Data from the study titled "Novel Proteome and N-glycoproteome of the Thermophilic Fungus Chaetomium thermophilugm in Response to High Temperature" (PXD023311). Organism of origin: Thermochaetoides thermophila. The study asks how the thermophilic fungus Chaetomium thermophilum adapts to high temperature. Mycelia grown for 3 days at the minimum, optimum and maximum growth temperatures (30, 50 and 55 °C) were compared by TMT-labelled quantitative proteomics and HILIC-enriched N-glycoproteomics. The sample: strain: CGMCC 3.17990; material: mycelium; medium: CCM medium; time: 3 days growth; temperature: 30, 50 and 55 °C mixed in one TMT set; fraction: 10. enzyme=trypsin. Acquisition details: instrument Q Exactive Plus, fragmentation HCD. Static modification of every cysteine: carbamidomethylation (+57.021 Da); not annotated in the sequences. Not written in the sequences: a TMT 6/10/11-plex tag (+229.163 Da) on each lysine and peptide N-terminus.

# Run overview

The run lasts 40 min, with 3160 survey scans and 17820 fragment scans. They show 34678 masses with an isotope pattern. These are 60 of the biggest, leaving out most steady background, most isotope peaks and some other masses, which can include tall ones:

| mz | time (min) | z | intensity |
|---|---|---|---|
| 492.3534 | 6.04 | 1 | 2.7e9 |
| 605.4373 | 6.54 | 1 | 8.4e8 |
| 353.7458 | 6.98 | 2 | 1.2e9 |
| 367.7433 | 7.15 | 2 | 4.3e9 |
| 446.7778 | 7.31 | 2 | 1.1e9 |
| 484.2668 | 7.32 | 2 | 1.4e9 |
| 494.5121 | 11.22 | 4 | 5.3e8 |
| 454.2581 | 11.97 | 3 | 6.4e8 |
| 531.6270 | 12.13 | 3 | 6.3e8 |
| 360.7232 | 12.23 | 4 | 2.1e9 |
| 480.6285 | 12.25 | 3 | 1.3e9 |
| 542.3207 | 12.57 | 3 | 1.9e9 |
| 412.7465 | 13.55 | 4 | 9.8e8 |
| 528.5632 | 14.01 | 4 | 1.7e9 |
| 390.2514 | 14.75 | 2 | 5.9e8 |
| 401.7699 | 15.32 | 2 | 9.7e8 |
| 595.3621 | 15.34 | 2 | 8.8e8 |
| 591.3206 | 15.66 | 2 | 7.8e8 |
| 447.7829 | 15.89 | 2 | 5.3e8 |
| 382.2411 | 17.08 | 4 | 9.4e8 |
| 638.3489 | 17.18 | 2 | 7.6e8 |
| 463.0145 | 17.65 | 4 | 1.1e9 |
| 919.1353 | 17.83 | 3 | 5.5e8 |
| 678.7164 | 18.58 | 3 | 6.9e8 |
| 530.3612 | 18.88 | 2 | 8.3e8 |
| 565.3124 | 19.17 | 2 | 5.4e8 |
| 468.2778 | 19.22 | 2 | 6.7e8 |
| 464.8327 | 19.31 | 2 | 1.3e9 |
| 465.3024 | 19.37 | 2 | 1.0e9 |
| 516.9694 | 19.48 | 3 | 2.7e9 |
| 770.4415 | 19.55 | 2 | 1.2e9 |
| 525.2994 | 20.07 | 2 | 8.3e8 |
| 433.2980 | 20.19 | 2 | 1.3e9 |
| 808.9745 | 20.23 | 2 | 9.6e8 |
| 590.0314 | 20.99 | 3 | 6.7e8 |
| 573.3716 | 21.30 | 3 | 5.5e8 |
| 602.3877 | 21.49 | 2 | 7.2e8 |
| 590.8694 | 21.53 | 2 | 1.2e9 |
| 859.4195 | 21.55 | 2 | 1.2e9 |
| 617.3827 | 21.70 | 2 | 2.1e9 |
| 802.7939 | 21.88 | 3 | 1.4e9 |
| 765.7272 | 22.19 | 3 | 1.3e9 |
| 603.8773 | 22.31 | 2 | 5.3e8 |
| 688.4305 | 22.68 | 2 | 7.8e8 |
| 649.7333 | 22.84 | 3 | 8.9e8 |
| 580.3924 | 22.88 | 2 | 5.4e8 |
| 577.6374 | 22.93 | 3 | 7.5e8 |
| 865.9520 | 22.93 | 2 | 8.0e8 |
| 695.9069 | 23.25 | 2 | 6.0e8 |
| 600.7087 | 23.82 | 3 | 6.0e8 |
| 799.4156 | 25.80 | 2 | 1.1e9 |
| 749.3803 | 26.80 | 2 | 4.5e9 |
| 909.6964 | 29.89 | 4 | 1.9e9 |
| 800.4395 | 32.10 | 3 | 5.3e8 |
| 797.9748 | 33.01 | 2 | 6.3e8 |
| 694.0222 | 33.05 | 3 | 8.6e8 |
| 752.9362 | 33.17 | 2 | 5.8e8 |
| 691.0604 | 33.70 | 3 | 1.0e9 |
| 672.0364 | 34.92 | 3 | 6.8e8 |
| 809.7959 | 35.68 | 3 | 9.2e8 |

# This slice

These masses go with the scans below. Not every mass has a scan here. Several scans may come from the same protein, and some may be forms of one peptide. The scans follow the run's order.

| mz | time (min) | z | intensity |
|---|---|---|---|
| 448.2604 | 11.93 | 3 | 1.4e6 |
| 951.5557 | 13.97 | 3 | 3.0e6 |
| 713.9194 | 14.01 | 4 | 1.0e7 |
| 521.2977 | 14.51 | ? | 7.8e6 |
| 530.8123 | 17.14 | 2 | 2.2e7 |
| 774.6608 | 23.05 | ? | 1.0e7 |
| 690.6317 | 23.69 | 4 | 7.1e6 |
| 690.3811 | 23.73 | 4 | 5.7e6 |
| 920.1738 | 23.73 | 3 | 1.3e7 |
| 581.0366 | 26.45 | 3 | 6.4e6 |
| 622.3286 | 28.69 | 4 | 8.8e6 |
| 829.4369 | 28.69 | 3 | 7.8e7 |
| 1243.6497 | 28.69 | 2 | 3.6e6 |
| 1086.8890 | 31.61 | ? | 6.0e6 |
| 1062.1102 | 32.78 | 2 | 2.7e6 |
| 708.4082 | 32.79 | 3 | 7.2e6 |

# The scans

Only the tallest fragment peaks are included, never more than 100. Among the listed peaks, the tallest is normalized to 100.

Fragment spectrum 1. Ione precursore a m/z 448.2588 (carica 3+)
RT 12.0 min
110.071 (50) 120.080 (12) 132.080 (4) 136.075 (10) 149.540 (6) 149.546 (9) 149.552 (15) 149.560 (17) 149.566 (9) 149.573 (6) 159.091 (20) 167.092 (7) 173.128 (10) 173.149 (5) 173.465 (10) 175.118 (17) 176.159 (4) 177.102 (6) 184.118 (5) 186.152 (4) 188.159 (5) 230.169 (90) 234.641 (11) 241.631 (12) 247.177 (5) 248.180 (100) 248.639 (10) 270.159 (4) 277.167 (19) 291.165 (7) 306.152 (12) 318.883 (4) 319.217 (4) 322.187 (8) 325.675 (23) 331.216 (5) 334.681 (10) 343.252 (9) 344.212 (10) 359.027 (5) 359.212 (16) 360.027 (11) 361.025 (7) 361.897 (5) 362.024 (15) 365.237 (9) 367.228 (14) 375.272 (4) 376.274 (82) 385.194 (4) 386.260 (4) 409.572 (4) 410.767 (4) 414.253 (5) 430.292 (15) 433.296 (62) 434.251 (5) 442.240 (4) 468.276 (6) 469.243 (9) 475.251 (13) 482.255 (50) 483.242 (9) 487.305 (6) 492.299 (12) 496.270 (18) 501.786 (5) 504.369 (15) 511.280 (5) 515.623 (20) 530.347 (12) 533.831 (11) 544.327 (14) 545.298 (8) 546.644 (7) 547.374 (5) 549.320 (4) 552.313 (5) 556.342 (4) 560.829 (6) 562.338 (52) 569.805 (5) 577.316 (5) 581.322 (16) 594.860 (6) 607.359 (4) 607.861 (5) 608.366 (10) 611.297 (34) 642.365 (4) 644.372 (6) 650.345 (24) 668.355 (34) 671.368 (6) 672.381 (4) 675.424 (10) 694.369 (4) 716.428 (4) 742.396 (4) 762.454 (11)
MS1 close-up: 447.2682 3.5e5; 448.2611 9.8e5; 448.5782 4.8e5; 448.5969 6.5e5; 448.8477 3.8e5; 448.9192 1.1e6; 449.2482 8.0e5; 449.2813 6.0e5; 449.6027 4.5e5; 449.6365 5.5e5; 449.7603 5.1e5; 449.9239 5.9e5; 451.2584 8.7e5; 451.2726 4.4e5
Best hit: HDVSLEGK, probability 90%
Peak identities: 110.07 = imm H, 184.12 = b1++, 230.17 = intact tag, 241.63 = b2++, 291.17 = b3++, 325.68 = b4-H2O++, 334.68 = b4++, 367.23 = b1+, 376.27 = y1+, 433.30 = y2+, 475.25 = b7-H2O++, 482.26 = b2+, 544.33 = y3-H2O+, 562.34 = y3+, 581.32 = b3+, 650.35 = b4-H2O+, 668.36 = b4+, 675.42 = y4+, 762.45 = y5+

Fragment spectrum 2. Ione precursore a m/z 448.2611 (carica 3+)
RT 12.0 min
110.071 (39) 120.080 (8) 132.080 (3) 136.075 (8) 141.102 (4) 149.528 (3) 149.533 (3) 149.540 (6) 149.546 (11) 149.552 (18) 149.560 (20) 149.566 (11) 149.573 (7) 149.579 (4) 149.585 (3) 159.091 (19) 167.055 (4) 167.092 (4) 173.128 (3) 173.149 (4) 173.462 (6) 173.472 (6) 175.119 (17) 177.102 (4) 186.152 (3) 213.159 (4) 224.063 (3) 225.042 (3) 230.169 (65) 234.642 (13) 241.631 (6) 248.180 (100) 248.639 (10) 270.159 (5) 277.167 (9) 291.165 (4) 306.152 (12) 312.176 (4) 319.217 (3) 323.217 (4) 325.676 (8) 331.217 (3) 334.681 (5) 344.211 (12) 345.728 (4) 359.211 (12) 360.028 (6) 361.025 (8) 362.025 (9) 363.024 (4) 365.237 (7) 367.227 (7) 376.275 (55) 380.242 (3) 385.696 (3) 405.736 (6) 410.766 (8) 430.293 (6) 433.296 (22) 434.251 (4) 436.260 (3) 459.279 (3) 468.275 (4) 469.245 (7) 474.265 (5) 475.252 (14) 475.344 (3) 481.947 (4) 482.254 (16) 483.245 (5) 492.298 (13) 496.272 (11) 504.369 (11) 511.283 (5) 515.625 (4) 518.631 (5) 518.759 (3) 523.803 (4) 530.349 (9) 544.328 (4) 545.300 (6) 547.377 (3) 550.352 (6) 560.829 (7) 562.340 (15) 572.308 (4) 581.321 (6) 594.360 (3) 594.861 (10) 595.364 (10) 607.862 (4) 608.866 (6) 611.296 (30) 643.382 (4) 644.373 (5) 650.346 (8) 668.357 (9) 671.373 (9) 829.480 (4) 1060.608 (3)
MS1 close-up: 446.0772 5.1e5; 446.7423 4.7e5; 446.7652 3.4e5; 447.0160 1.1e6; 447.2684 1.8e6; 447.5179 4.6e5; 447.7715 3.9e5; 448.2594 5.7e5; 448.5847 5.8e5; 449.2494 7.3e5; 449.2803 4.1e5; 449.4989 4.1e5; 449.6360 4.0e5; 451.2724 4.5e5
The same precursor as scan 1 and at about the same time. Shared peaks include scan 1's b2++, b3+, b3++, b4+, b4++, y1+, y2+ and y3+.
Best hit: HDVSLEGK, probability 99%
Peak identities: 110.07 = imm H, 230.17 = intact tag, 241.63 = b2++, 291.17 = b3++, 325.68 = b4-H2O++, 334.68 = b4++, 367.23 = b1+, 376.28 = y1+, 433.30 = y2+, 475.25 = b7-H2O++, 482.25 = b2+, 544.33 = y3-H2O+, 562.34 = y3+, 581.32 = b3+, 650.35 = b4-H2O+, 668.36 = b4+

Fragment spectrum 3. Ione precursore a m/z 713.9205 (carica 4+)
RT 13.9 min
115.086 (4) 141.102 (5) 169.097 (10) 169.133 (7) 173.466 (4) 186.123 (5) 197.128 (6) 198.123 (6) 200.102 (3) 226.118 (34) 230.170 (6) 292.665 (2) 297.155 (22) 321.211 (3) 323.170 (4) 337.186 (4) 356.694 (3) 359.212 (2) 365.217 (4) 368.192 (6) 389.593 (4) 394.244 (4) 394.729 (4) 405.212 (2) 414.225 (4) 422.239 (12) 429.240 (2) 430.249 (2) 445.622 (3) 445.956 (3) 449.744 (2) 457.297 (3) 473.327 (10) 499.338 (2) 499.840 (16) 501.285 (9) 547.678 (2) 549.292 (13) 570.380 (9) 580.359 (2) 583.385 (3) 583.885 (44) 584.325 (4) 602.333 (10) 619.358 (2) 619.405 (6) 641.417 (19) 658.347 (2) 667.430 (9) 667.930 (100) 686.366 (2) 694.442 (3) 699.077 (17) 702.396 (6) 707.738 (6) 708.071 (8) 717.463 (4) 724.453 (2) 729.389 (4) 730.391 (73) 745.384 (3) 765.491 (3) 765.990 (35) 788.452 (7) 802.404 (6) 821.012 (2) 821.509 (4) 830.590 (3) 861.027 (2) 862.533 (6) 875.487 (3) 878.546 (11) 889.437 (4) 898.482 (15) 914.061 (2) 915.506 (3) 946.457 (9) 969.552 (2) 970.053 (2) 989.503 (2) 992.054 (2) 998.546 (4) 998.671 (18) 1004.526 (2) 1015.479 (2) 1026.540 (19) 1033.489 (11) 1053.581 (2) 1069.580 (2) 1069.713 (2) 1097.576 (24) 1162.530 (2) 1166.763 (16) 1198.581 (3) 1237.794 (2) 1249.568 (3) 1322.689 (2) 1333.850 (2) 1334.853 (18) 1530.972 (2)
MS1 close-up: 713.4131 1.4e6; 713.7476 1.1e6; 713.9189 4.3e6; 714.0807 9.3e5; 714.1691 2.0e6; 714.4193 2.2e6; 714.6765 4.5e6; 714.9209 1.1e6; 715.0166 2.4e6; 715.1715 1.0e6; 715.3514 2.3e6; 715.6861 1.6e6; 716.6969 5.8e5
Best hit: EAATQPAQAPQPVPAPAPAKPK, probability 99%
Peak identities: 141.10 = PA-CO internal, 169.10 = PA internal, 169.13 = PV-CO internal, 197.13 = PV internal, 198.12 = QP-CO internal, 200.10 = AQ internal, 226.12 = QP internal, 230.17 = intact tag, 297.16 = QPA internal, 323.17 = PQP internal, 337.19 = PAPA internal, 359.21 = b1+, 365.22 = PVPA internal, 368.19 = PAQA internal, 389.59 = y7+++, 422.24 = PQPV internal, 430.25 = b2+, 445.62 = y9+++, 445.96 = y9+++ isotope, 473.33 = y2+, 499.84 = y5++, 501.29 = b3+, 583.89 = y7++, 584.33 = b4-H2O+, 602.33 = b4+, 619.41 = y8++, 667.93 = y9++, 694.44 = PAPAK internal, 702.40 = a5+, 717.46 = y10++, 730.39 = b5+, 765.99 = y11++, 821.51 = y12-NH3++, 830.59 = y3+, 878.55 = y13++, 898.48 = b7+, 914.06 = y14++, 998.55 = a8+, 998.67 = y5+, 1026.54 = b8+, 1069.58 = a9+, 1069.71 = y6+, 1097.58 = b9+, 1166.76 = y7+, 1237.79 = y8+, 1322.69 = b11+, 1334.85 = y9+, 1530.97 = y11+

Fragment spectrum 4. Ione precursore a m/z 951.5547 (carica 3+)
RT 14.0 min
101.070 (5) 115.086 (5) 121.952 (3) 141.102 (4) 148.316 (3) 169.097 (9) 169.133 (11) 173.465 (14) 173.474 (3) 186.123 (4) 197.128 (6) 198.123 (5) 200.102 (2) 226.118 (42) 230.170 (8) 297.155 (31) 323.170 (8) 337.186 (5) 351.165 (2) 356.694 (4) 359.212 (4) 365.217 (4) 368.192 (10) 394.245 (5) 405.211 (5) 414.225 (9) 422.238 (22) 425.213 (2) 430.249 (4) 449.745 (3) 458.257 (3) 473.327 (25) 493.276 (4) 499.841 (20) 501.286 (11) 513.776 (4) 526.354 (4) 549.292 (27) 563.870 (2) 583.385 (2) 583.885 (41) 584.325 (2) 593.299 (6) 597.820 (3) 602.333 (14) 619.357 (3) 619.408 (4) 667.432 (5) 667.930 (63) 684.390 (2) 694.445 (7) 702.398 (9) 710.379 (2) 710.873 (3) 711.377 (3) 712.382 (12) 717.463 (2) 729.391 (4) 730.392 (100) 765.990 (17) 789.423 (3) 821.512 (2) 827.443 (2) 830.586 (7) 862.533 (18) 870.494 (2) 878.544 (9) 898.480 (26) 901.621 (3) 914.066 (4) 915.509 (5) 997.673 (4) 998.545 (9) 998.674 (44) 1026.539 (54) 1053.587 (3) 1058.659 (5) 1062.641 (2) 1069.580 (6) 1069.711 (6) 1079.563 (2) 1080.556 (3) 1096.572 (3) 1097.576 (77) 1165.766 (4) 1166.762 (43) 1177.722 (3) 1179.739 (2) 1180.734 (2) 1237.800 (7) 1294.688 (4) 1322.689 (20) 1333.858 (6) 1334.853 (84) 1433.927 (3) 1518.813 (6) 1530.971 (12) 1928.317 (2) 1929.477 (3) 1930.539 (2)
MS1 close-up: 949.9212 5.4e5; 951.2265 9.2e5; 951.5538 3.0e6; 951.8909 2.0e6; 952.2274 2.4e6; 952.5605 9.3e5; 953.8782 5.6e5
Same neutral mass as scan 3, in a different charge state and at about the same time. The peaks in common include that scan's y8++, y9+, y9++, y10++, y11+, y11++, y13++ and y14++.
Best hit: EAATQPAQAPQPVPAPAPAKPK, probability 99%
Peak identities: 101.07 = imm Q, 141.10 = PA-CO internal, 169.10 = PA internal, 169.13 = PV-CO internal, 197.13 = PV internal, 198.12 = QP-CO internal, 200.10 = AQ internal, 226.12 = QP internal, 230.17 = intact tag, 297.16 = QPA internal, 323.17 = PQP internal, 337.19 = PAPA internal, 359.21 = b1+, 365.22 = PVPA internal, 368.19 = PAQA internal, 422.24 = PQPV internal, 425.21 = QPAQ internal, 430.25 = b2+, 473.33 = y2+, 499.84 = y5++, 501.29 = b3+, 526.35 = PAK internal, 583.89 = y7++, 584.33 = b4-H2O+, 593.30 = PAQAPQ internal, 602.33 = b4+, 619.41 = y8++, 667.93 = y9++, 694.45 = PAPAK internal, 702.40 = a5+, 712.38 = b5-H2O+, 717.46 = y10++, 730.39 = b5+, 765.99 = y11++, 821.51 = y12-NH3++, 827.44 = b6+, 830.59 = y3+, 878.54 = y13++, 898.48 = b7+, 901.62 = y4+, 914.07 = y14++, 998.55 = a8+, 998.67 = y5+, 1026.54 = b8+, 1069.58 = a9+, 1069.71 = y6+, 1079.56 = b9-H2O+, 1080.56 = b9-NH3+, 1097.58 = b9+, 1166.76 = y7+, 1237.80 = y8+, 1294.69 = a11+, 1322.69 = b11+, 1334.85 = y9+, 1433.93 = y10+, 1518.81 = b13+, 1530.97 = y11+

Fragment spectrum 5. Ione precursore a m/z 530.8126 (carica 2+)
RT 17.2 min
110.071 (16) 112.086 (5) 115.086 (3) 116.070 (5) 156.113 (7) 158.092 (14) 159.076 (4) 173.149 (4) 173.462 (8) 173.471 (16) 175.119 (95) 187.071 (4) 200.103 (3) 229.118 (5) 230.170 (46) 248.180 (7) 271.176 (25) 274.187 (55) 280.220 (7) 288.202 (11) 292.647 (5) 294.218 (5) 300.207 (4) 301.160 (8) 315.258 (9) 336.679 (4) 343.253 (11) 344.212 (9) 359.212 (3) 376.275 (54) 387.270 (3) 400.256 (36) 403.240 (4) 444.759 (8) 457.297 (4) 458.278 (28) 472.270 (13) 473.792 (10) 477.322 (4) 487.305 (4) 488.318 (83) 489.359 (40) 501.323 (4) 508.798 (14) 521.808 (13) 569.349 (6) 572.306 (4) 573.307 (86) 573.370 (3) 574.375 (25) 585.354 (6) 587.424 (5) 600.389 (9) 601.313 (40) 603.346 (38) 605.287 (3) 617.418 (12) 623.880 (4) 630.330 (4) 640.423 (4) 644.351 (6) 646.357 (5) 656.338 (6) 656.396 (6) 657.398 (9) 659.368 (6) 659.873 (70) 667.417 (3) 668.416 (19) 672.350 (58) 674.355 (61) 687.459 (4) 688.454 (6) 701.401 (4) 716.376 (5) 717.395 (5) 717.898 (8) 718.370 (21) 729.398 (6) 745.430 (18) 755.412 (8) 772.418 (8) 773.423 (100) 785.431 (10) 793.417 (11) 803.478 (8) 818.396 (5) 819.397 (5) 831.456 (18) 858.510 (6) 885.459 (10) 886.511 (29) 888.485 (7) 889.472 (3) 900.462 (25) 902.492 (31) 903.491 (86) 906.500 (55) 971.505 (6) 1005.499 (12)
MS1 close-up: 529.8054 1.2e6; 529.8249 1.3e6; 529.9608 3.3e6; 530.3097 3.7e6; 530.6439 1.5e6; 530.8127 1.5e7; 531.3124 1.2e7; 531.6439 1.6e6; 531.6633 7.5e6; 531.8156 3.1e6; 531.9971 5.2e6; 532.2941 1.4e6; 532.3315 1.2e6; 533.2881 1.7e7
Best hit: IDDTVIR, probability 99%
Peak identities: 112.09 = imm R-NH3, 158.09 = y1-NH3+, 175.12 = y1+, 230.17 = intact tag, 271.18 = y2-NH3+, 288.20 = y2+, 315.26 = a1+, 343.25 = b1+, 387.27 = y3+, 458.28 = b2+, 488.32 = y4+, 521.81 = parent-H2O++, 573.31 = b3+, 603.35 = y5+, 646.36 = a4+, 656.34 = b4-H2O+, 674.36 = b4+, 718.37 = y6+, 745.43 = a5+, 755.41 = b5-H2O+, 773.42 = b5+, 858.51 = a6+, 886.51 = b6+

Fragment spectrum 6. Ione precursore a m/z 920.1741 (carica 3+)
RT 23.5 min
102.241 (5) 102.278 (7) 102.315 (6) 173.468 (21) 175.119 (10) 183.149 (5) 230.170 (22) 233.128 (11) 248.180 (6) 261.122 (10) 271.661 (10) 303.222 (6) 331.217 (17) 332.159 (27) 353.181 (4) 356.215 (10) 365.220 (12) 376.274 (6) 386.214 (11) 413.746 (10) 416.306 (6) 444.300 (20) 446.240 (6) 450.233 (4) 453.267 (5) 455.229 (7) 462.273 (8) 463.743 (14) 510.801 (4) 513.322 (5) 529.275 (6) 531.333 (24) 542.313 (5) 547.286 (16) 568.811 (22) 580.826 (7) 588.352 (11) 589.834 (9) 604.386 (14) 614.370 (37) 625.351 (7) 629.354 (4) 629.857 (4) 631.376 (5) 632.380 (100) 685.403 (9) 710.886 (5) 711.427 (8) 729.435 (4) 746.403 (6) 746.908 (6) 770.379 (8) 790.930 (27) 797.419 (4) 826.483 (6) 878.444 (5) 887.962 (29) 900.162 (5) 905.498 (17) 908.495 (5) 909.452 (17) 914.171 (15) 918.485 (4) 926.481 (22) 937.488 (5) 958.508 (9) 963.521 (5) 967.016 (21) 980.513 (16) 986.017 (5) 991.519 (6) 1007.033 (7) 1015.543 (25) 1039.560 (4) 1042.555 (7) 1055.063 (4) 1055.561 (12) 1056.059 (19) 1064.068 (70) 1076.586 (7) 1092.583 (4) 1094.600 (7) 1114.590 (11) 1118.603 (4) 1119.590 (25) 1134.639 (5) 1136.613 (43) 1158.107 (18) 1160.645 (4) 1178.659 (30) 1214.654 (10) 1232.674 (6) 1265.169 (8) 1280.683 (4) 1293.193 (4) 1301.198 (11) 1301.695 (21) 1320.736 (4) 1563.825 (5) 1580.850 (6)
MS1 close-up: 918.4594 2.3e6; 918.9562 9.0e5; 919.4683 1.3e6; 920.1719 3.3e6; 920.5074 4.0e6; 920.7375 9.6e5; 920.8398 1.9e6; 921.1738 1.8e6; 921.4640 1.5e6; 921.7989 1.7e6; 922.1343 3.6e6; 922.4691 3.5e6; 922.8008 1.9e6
Best hit: TISTPPPPGTPYALPIPGTERPNR, probability 99%
Peak identities: 175.12 = y1+, 230.17 = intact tag, 233.13 = PY-CO internal, 261.12 = PY internal, 271.66 = y4++, 303.22 = a1+, 331.22 = b1+, 332.16 = PYA internal, 353.18 = PPGT internal, 365.22 = PIPG internal, 386.21 = y3+, 416.31 = a2+, 444.30 = b2+, 446.24 = PPPPG internal, 450.23 = PPPGT internal, 455.23 = y8-NH3++, 463.74 = y8++, 513.32 = b3-H2O+, 531.33 = b3+, 542.31 = y4+, 547.29 = PPPPGT internal, 568.81 = y10++, 604.39 = a4+, 614.37 = b4-H2O+, 625.35 = y11++, 632.38 = b4+, 711.43 = b5-H2O+, 729.44 = b5+, 790.93 = y14++, 826.48 = b6+, 909.45 = y8-NH3+, 914.17 = parent-H2O+++, 918.49 = y17++, 926.48 = y8+, 958.51 = y18-NH3++, 967.02 = y18++, 1007.03 = y19-NH3++, 1015.54 = y19++, 1039.56 = y9+, 1055.06 = y20-H2O++, 1055.56 = y20-NH3++, 1056.06 = y20-NH3++ isotope, 1064.07 = y20++, 1114.59 = y21++, 1118.60 = y10-H2O+, 1119.59 = y10-NH3+, 1136.61 = y10+, 1158.11 = y22++, 1160.65 = b10-H2O+, 1178.66 = b10+, 1214.65 = y23++, 1232.67 = y11-NH3+, 1320.74 = y12+, 1563.83 = y14-NH3+, 1580.85 = y14+

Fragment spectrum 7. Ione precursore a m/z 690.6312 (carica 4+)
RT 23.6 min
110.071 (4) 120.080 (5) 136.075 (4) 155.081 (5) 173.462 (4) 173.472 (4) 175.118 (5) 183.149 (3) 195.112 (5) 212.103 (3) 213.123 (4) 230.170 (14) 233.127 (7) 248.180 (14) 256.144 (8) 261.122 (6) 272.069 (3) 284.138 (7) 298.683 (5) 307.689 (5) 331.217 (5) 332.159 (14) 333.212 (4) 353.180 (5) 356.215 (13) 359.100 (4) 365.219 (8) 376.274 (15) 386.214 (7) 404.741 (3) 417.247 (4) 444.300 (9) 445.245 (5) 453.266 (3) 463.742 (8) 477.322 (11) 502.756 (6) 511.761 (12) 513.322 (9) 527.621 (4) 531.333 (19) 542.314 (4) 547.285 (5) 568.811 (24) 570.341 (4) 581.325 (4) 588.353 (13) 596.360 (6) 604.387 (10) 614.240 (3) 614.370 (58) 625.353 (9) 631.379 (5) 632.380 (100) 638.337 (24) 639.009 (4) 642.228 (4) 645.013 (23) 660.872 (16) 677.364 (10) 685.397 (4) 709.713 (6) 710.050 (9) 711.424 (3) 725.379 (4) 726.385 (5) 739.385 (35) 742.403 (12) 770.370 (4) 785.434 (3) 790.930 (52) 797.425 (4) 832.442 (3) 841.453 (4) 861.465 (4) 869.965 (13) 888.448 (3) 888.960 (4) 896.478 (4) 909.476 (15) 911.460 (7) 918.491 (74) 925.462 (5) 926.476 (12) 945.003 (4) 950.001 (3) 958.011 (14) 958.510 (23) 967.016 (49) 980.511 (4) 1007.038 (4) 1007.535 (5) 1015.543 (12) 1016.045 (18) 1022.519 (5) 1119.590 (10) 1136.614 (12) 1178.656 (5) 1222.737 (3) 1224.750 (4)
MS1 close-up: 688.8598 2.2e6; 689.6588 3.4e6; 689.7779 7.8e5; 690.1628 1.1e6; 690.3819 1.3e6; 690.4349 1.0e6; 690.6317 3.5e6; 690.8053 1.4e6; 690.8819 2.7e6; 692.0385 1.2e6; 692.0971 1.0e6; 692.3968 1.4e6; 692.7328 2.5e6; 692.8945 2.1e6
Best hit: TISTPPPPGTPYALPIPGTERPNR isolated at M+1, probability 99%
Peak identities: 136.08 = imm Y, 155.08 = PG internal, 175.12 = y1+, 195.11 = PP internal, 212.10 = PN internal, 230.17 = intact tag, 233.13 = PY-CO internal, 261.12 = PY internal, 331.22 = b1+, 332.16 = PYA internal, 353.18 = PPGT internal, 365.22 = PIPG internal, 386.21 = y3+, 444.30 = b2+, 445.25 = PYAL internal, 463.74 = y8++, 513.32 = b3-H2O+, 527.62 = y14+++, 531.33 = b3+, 542.31 = y4+, 547.29 = PPPPGT internal, 568.81 = y10++, 604.39 = a4+, 614.37 = b4-H2O+, 625.35 = y11++, 632.38 = b4+, 645.01 = y18+++, 660.87 = y12++, 677.36 = y19+++, 709.71 = y20+++, 710.05 = y20+++ isotope, 711.42 = b5-H2O+, 742.40 = y13++, 790.93 = y14++, 832.44 = y15-H2O++, 841.45 = y15++, 869.97 = y16++, 918.49 = y17++, 926.48 = y8+, 958.01 = y18-H2O++, 958.51 = y18-NH3++, 967.02 = y18++, 1007.04 = y19-NH3++, 1007.54 = y19-NH3++ isotope, 1015.54 = y19++, 1016.05 = y19++ isotope, 1119.59 = y10-NH3+, 1136.61 = y10+, 1178.66 = b10+

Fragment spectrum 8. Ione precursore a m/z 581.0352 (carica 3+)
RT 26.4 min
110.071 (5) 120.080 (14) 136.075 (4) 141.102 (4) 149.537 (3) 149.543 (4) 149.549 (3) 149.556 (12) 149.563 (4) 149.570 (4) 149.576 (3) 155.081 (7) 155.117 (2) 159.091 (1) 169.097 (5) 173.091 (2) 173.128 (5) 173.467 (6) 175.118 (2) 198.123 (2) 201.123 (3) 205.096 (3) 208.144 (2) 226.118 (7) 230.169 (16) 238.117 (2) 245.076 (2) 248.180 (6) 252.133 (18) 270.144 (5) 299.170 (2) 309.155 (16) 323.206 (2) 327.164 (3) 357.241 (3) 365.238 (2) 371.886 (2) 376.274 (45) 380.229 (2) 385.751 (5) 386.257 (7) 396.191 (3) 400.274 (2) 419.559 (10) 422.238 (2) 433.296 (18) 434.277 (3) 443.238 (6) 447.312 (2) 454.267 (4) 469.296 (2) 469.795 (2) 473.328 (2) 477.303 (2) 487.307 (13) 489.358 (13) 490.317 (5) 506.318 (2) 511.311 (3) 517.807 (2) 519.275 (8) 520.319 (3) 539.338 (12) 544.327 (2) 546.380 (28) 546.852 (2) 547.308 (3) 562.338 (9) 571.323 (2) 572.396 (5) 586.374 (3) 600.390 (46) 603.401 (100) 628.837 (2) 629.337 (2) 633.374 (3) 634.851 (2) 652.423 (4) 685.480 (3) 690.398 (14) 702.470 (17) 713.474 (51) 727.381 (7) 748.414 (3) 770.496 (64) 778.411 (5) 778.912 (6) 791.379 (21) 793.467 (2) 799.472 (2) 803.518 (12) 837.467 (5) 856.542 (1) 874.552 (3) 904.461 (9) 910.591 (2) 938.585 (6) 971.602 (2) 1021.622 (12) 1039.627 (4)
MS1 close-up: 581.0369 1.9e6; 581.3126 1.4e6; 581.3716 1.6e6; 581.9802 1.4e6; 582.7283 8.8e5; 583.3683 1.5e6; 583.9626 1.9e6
Best hit: no reliable match

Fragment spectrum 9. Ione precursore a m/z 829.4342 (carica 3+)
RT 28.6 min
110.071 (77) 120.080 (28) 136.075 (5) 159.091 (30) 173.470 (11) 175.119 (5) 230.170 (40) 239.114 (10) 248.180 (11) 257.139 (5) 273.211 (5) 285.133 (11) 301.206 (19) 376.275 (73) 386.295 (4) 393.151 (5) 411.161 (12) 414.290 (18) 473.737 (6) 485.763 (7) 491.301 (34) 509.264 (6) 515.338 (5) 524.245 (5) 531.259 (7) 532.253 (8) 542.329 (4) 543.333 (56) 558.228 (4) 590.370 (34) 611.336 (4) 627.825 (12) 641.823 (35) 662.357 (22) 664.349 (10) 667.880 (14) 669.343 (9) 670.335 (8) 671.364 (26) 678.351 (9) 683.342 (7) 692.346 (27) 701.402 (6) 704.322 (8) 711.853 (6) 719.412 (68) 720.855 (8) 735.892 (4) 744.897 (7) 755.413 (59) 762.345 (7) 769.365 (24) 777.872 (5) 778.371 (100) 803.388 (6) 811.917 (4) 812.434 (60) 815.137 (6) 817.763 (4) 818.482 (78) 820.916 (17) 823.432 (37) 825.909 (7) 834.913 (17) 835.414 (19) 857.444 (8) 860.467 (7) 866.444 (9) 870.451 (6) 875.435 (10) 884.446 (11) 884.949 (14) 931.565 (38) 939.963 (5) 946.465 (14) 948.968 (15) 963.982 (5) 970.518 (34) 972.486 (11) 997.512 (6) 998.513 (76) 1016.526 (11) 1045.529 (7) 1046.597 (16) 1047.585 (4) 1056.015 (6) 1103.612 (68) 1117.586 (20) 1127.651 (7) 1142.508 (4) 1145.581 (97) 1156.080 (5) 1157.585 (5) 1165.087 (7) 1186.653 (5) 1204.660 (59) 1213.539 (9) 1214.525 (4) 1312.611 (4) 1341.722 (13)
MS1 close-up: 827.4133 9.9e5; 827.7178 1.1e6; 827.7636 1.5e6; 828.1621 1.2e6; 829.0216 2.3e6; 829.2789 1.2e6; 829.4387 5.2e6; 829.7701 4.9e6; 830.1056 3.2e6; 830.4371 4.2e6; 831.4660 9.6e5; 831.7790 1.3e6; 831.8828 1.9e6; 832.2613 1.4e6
Best hit: AIEPDGWFHTGDIVEVDK, probability 99%
Peak identities: 110.07 = imm H, 120.08 = imm F, 159.09 = imm W, 230.17 = intact tag, 239.11 = HT internal, 257.14 = FH-CO internal, 273.21 = a1+, 285.13 = FH internal, 301.21 = b1+, 376.28 = y1+, 386.30 = a2+, 411.16 = HTGD internal, 414.29 = b2+, 491.30 = y2+, 515.34 = a3+, 543.33 = b3+, 590.37 = y3+, 641.82 = b9++, 662.36 = y10-H2O++, 671.36 = y10++, 683.34 = b10-H2O++, 692.35 = b10++, 701.40 = y4-H2O+, 711.85 = b11-H2O++, 719.41 = y4+, 720.86 = b11++, 735.89 = y11-H2O++, 744.90 = y11++, 755.41 = b5+, 769.37 = b12-H2O++, 778.37 = b12++, 812.43 = b6+, 818.48 = y5+, 823.43 = parent-H2O+++, 825.91 = b13-H2O++, 834.91 = b13++, 835.41 = b13++ isotope, 857.44 = y13-H2O++, 866.44 = y13++, 875.44 = b14-H2O++, 884.45 = b14++, 884.95 = b14++ isotope, 931.57 = y6+, 939.96 = b15-H2O++, 948.97 = b15++, 963.98 = y15-NH3++, 970.52 = a7+, 972.49 = y15++, 998.51 = b7+, 1046.60 = y7+, 1056.02 = b17++, 1103.61 = y8+, 1117.59 = a8+, 1145.58 = b8+, 1186.65 = y9-H2O+, 1204.66 = y9+, 1341.72 = y10+

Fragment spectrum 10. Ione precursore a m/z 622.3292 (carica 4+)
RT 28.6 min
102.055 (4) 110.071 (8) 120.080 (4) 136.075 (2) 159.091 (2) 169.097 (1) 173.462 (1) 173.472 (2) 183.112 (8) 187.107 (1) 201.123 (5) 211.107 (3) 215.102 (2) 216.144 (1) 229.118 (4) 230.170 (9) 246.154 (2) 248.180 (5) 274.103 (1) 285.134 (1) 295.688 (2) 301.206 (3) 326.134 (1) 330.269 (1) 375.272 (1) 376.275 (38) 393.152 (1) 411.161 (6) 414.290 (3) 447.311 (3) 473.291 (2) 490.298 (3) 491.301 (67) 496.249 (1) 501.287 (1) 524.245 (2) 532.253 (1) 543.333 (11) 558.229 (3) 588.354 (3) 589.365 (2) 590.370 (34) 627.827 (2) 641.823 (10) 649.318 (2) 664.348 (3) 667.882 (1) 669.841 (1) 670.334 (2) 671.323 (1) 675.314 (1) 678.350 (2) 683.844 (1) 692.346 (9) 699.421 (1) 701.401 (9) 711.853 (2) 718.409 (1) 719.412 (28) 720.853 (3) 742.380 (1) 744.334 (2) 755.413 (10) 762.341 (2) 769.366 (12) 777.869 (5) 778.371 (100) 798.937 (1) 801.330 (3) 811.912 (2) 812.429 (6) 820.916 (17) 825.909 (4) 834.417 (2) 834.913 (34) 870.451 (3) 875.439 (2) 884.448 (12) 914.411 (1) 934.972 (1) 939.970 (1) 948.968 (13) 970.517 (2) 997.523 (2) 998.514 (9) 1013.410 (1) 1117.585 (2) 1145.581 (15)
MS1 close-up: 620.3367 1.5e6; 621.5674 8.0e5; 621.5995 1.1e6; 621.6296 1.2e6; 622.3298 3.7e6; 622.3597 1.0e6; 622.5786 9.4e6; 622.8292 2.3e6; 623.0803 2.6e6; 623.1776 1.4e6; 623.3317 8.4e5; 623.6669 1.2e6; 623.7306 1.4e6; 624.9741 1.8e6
The same neutral mass as scan 9, at another charge and at about the same time. Recurring here: that scan's b12++, b13++, b14++, b15++, y1+, y2+, y3+ and y4+.
Best hit: AIEPDGWFHTGDIVEVDK, probability 99%
Peak identities: 102.06 = imm E, 110.07 = imm H, 120.08 = imm F, 159.09 = imm W, 187.11 = VD-CO internal, 201.12 = DI-CO internal, 215.10 = VD internal, 229.12 = DI internal, 230.17 = intact tag, 246.15 = y2++, 274.10 = TGD internal, 285.13 = FH internal, 295.69 = y3++, 301.21 = b1+, 376.28 = y1+, 411.16 = HTGD internal, 414.29 = b2+, 473.29 = y2-H2O+, 491.30 = y2+, 543.33 = b3+, 590.37 = y3+, 641.82 = b9++, 692.35 = b10++, 701.40 = y4-H2O+, 711.85 = b11-H2O++, 719.41 = y4+, 720.85 = b11++, 755.41 = b5+, 769.37 = b12-H2O++, 778.37 = b12++, 812.43 = b6+, 825.91 = b13-H2O++, 834.91 = b13++, 875.44 = b14-H2O++, 884.45 = b14++, 939.97 = b15-H2O++, 948.97 = b15++, 970.52 = a7+, 998.51 = b7+, 1117.59 = a8+, 1145.58 = b8+

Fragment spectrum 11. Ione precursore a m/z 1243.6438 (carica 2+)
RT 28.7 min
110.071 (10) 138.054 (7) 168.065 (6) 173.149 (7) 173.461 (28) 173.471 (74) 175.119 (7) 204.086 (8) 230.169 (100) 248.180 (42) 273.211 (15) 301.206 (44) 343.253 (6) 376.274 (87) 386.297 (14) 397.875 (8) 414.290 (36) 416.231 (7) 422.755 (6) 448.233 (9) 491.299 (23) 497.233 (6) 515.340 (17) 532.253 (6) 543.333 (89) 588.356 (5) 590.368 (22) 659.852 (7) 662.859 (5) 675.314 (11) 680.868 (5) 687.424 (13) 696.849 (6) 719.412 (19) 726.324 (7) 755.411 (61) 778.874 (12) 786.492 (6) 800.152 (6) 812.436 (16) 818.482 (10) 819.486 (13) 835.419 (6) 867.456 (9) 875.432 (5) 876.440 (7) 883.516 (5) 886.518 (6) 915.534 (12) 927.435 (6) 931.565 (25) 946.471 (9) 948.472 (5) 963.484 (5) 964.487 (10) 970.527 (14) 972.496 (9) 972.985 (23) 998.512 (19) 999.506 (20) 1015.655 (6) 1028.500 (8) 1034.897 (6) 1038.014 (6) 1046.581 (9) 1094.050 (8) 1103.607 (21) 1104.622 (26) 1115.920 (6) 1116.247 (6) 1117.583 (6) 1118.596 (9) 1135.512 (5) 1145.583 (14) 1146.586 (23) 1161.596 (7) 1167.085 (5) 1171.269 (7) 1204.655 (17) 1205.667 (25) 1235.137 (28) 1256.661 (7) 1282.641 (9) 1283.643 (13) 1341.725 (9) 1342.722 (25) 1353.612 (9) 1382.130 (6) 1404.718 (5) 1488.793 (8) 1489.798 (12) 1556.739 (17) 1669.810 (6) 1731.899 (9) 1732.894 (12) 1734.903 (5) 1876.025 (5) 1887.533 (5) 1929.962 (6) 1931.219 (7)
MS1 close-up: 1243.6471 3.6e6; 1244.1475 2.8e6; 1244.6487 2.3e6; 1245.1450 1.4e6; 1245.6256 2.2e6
Same neutral mass as scan 9, in a different charge state and at about the same time. The peaks in common include scan 9's y4+, y5+, y6+, y7+, y8+, y9+, y10+ and y15++.
Best hit: AIEPDGWFHTGDIVEVDK, probability 99%
Peak identities: 110.07 = imm H, 230.17 = intact tag, 273.21 = a1+, 301.21 = b1+, 376.27 = y1+, 386.30 = a2+, 414.29 = b2+, 491.30 = y2+, 515.34 = a3+, 543.33 = b3+, 590.37 = y3+, 662.86 = y10-NH3++, 719.41 = y4+, 755.41 = b5+, 812.44 = b6+, 818.48 = y5+, 875.43 = b14-H2O++, 931.57 = y6+, 963.48 = y15-H2O++, 972.50 = y15++, 998.51 = b7+, 999.51 = b7+ isotope, 1028.50 = y16-NH3++, 1046.58 = y7+, 1103.61 = y8+, 1117.58 = a8+, 1145.58 = b8+, 1204.66 = y9+, 1235.14 = parent-NH3++, 1282.64 = b9+, 1283.64 = b9+ isotope, 1341.73 = y10+, 1488.79 = y11+, 1489.80 = y11+ isotope, 1731.90 = y13+, 1732.89 = y13+ isotope

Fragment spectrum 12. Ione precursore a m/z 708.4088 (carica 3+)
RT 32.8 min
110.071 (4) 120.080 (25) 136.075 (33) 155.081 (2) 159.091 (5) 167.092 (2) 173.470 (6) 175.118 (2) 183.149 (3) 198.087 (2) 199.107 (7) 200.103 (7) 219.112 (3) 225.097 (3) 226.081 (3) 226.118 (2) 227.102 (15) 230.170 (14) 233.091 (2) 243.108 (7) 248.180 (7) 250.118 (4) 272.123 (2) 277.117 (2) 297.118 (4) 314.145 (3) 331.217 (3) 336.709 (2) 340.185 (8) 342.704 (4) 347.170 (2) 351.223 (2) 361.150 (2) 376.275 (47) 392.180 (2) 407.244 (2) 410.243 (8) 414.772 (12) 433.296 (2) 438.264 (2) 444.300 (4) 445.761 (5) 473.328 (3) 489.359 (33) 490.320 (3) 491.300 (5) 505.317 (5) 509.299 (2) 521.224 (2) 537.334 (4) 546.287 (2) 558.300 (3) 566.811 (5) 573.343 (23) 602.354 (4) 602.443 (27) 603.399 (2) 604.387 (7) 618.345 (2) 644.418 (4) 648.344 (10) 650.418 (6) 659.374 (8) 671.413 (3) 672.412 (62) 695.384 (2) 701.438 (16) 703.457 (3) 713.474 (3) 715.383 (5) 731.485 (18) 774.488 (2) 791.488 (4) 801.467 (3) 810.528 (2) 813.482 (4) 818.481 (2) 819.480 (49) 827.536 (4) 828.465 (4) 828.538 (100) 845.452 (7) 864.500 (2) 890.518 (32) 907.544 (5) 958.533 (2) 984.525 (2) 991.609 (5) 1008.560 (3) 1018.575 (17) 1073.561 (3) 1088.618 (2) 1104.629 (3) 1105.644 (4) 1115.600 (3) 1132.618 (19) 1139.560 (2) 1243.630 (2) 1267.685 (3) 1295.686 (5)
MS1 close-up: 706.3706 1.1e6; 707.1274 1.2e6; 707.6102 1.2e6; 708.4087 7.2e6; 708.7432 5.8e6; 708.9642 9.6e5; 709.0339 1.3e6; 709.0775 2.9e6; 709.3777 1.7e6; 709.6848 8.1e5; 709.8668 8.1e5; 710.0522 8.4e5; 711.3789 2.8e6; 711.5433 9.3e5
Best hit: TIEVFAQNYPELLK, probability 99%
Peak identities: 120.08 = imm F, 136.08 = imm Y, 199.11 = PE-CO internal, 200.10 = AQ internal, 219.11 = FA internal, 227.10 = PE internal, 230.17 = intact tag, 243.11 = QN internal, 314.15 = AQN internal, 331.22 = b1+, 340.19 = PEL internal, 347.17 = FAQ internal, 376.28 = y1+, 414.77 = y5++, 444.30 = b2+, 489.36 = y2+, 573.34 = b3+, 602.44 = y3+, 644.42 = a4+, 672.41 = b4+, 713.47 = y4-H2O+, 731.49 = y4+, 791.49 = a5+, 801.47 = b5-H2O+, 810.53 = y5-H2O+, 819.48 = b5+, 828.54 = y5+, 890.52 = b6+, 991.61 = y6+, 1018.58 = b7+, 1088.62 = y7-NH3+, 1104.63 = a8+, 1105.64 = y7+, 1115.60 = b8-NH3+, 1132.62 = b8+, 1267.69 = a9+, 1295.69 = b9+

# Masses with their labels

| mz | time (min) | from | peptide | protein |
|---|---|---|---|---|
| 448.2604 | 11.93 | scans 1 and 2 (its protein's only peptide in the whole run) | HDVSLEGK | Uncharacterized protein (G0S2V2) (rests on one peptide) |
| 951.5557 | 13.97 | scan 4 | EAATQPAQAPQPVPAPAPAKPK | ubiquitinyl hydrolase 1 (G0SEF8) |
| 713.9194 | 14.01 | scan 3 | EAATQPAQAPQPVPAPAPAKPK | ubiquitinyl hydrolase 1 (G0SEF8) |
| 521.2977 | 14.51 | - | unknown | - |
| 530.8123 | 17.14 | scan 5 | IDDTVIR | ubiquitinyl hydrolase 1 (G0SEF8) |
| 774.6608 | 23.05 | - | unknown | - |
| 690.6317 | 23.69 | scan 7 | TISTPPPPGTPYALPIPGTERPNR isolated at M+1 | Long-chain fatty acid CoA ligase-like protein (G0S032) |
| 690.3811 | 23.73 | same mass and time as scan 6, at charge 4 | TISTPPPPGTPYALPIPGTERPNR | Long-chain fatty acid CoA ligase-like protein (G0S032) |
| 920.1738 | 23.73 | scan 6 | TISTPPPPGTPYALPIPGTERPNR | Long-chain fatty acid CoA ligase-like protein (G0S032) |
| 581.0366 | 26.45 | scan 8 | unknown | - |
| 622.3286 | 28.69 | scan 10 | AIEPDGWFHTGDIVEVDK | Long-chain fatty acid CoA ligase-like protein (G0S032) |
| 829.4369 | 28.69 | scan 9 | AIEPDGWFHTGDIVEVDK | Long-chain fatty acid CoA ligase-like protein (G0S032) |
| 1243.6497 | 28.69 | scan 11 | AIEPDGWFHTGDIVEVDK | Long-chain fatty acid CoA ligase-like protein (G0S032) |
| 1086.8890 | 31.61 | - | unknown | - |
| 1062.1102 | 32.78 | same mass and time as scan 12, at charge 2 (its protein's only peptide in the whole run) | TIEVFAQNYPELLK | Phosphatidylinositol transfer protein SFH5 (G0RXV4) (rests on one peptide) |
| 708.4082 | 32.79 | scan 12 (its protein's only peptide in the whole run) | TIEVFAQNYPELLK | Phosphatidylinositol transfer protein SFH5 (G0RXV4) (rests on one peptide) |

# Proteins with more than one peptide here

- Scans 3, 4 and 5: 2 peptides of ubiquitinyl hydrolase 1 (CTHT_0063590, G0SEF8, Chaetomium thermophilum). These scans cover residues 469-490 and 907-913 of its 1016 residues.
- Scans 6, 7, 9, 10 and 11: 2 peptides of Long-chain fatty acid CoA ligase-like protein (CTHT_0008560, G0S032, Chaetomium thermophilum). These scans cover residues 14-37 and 521-538 of its 706 residues.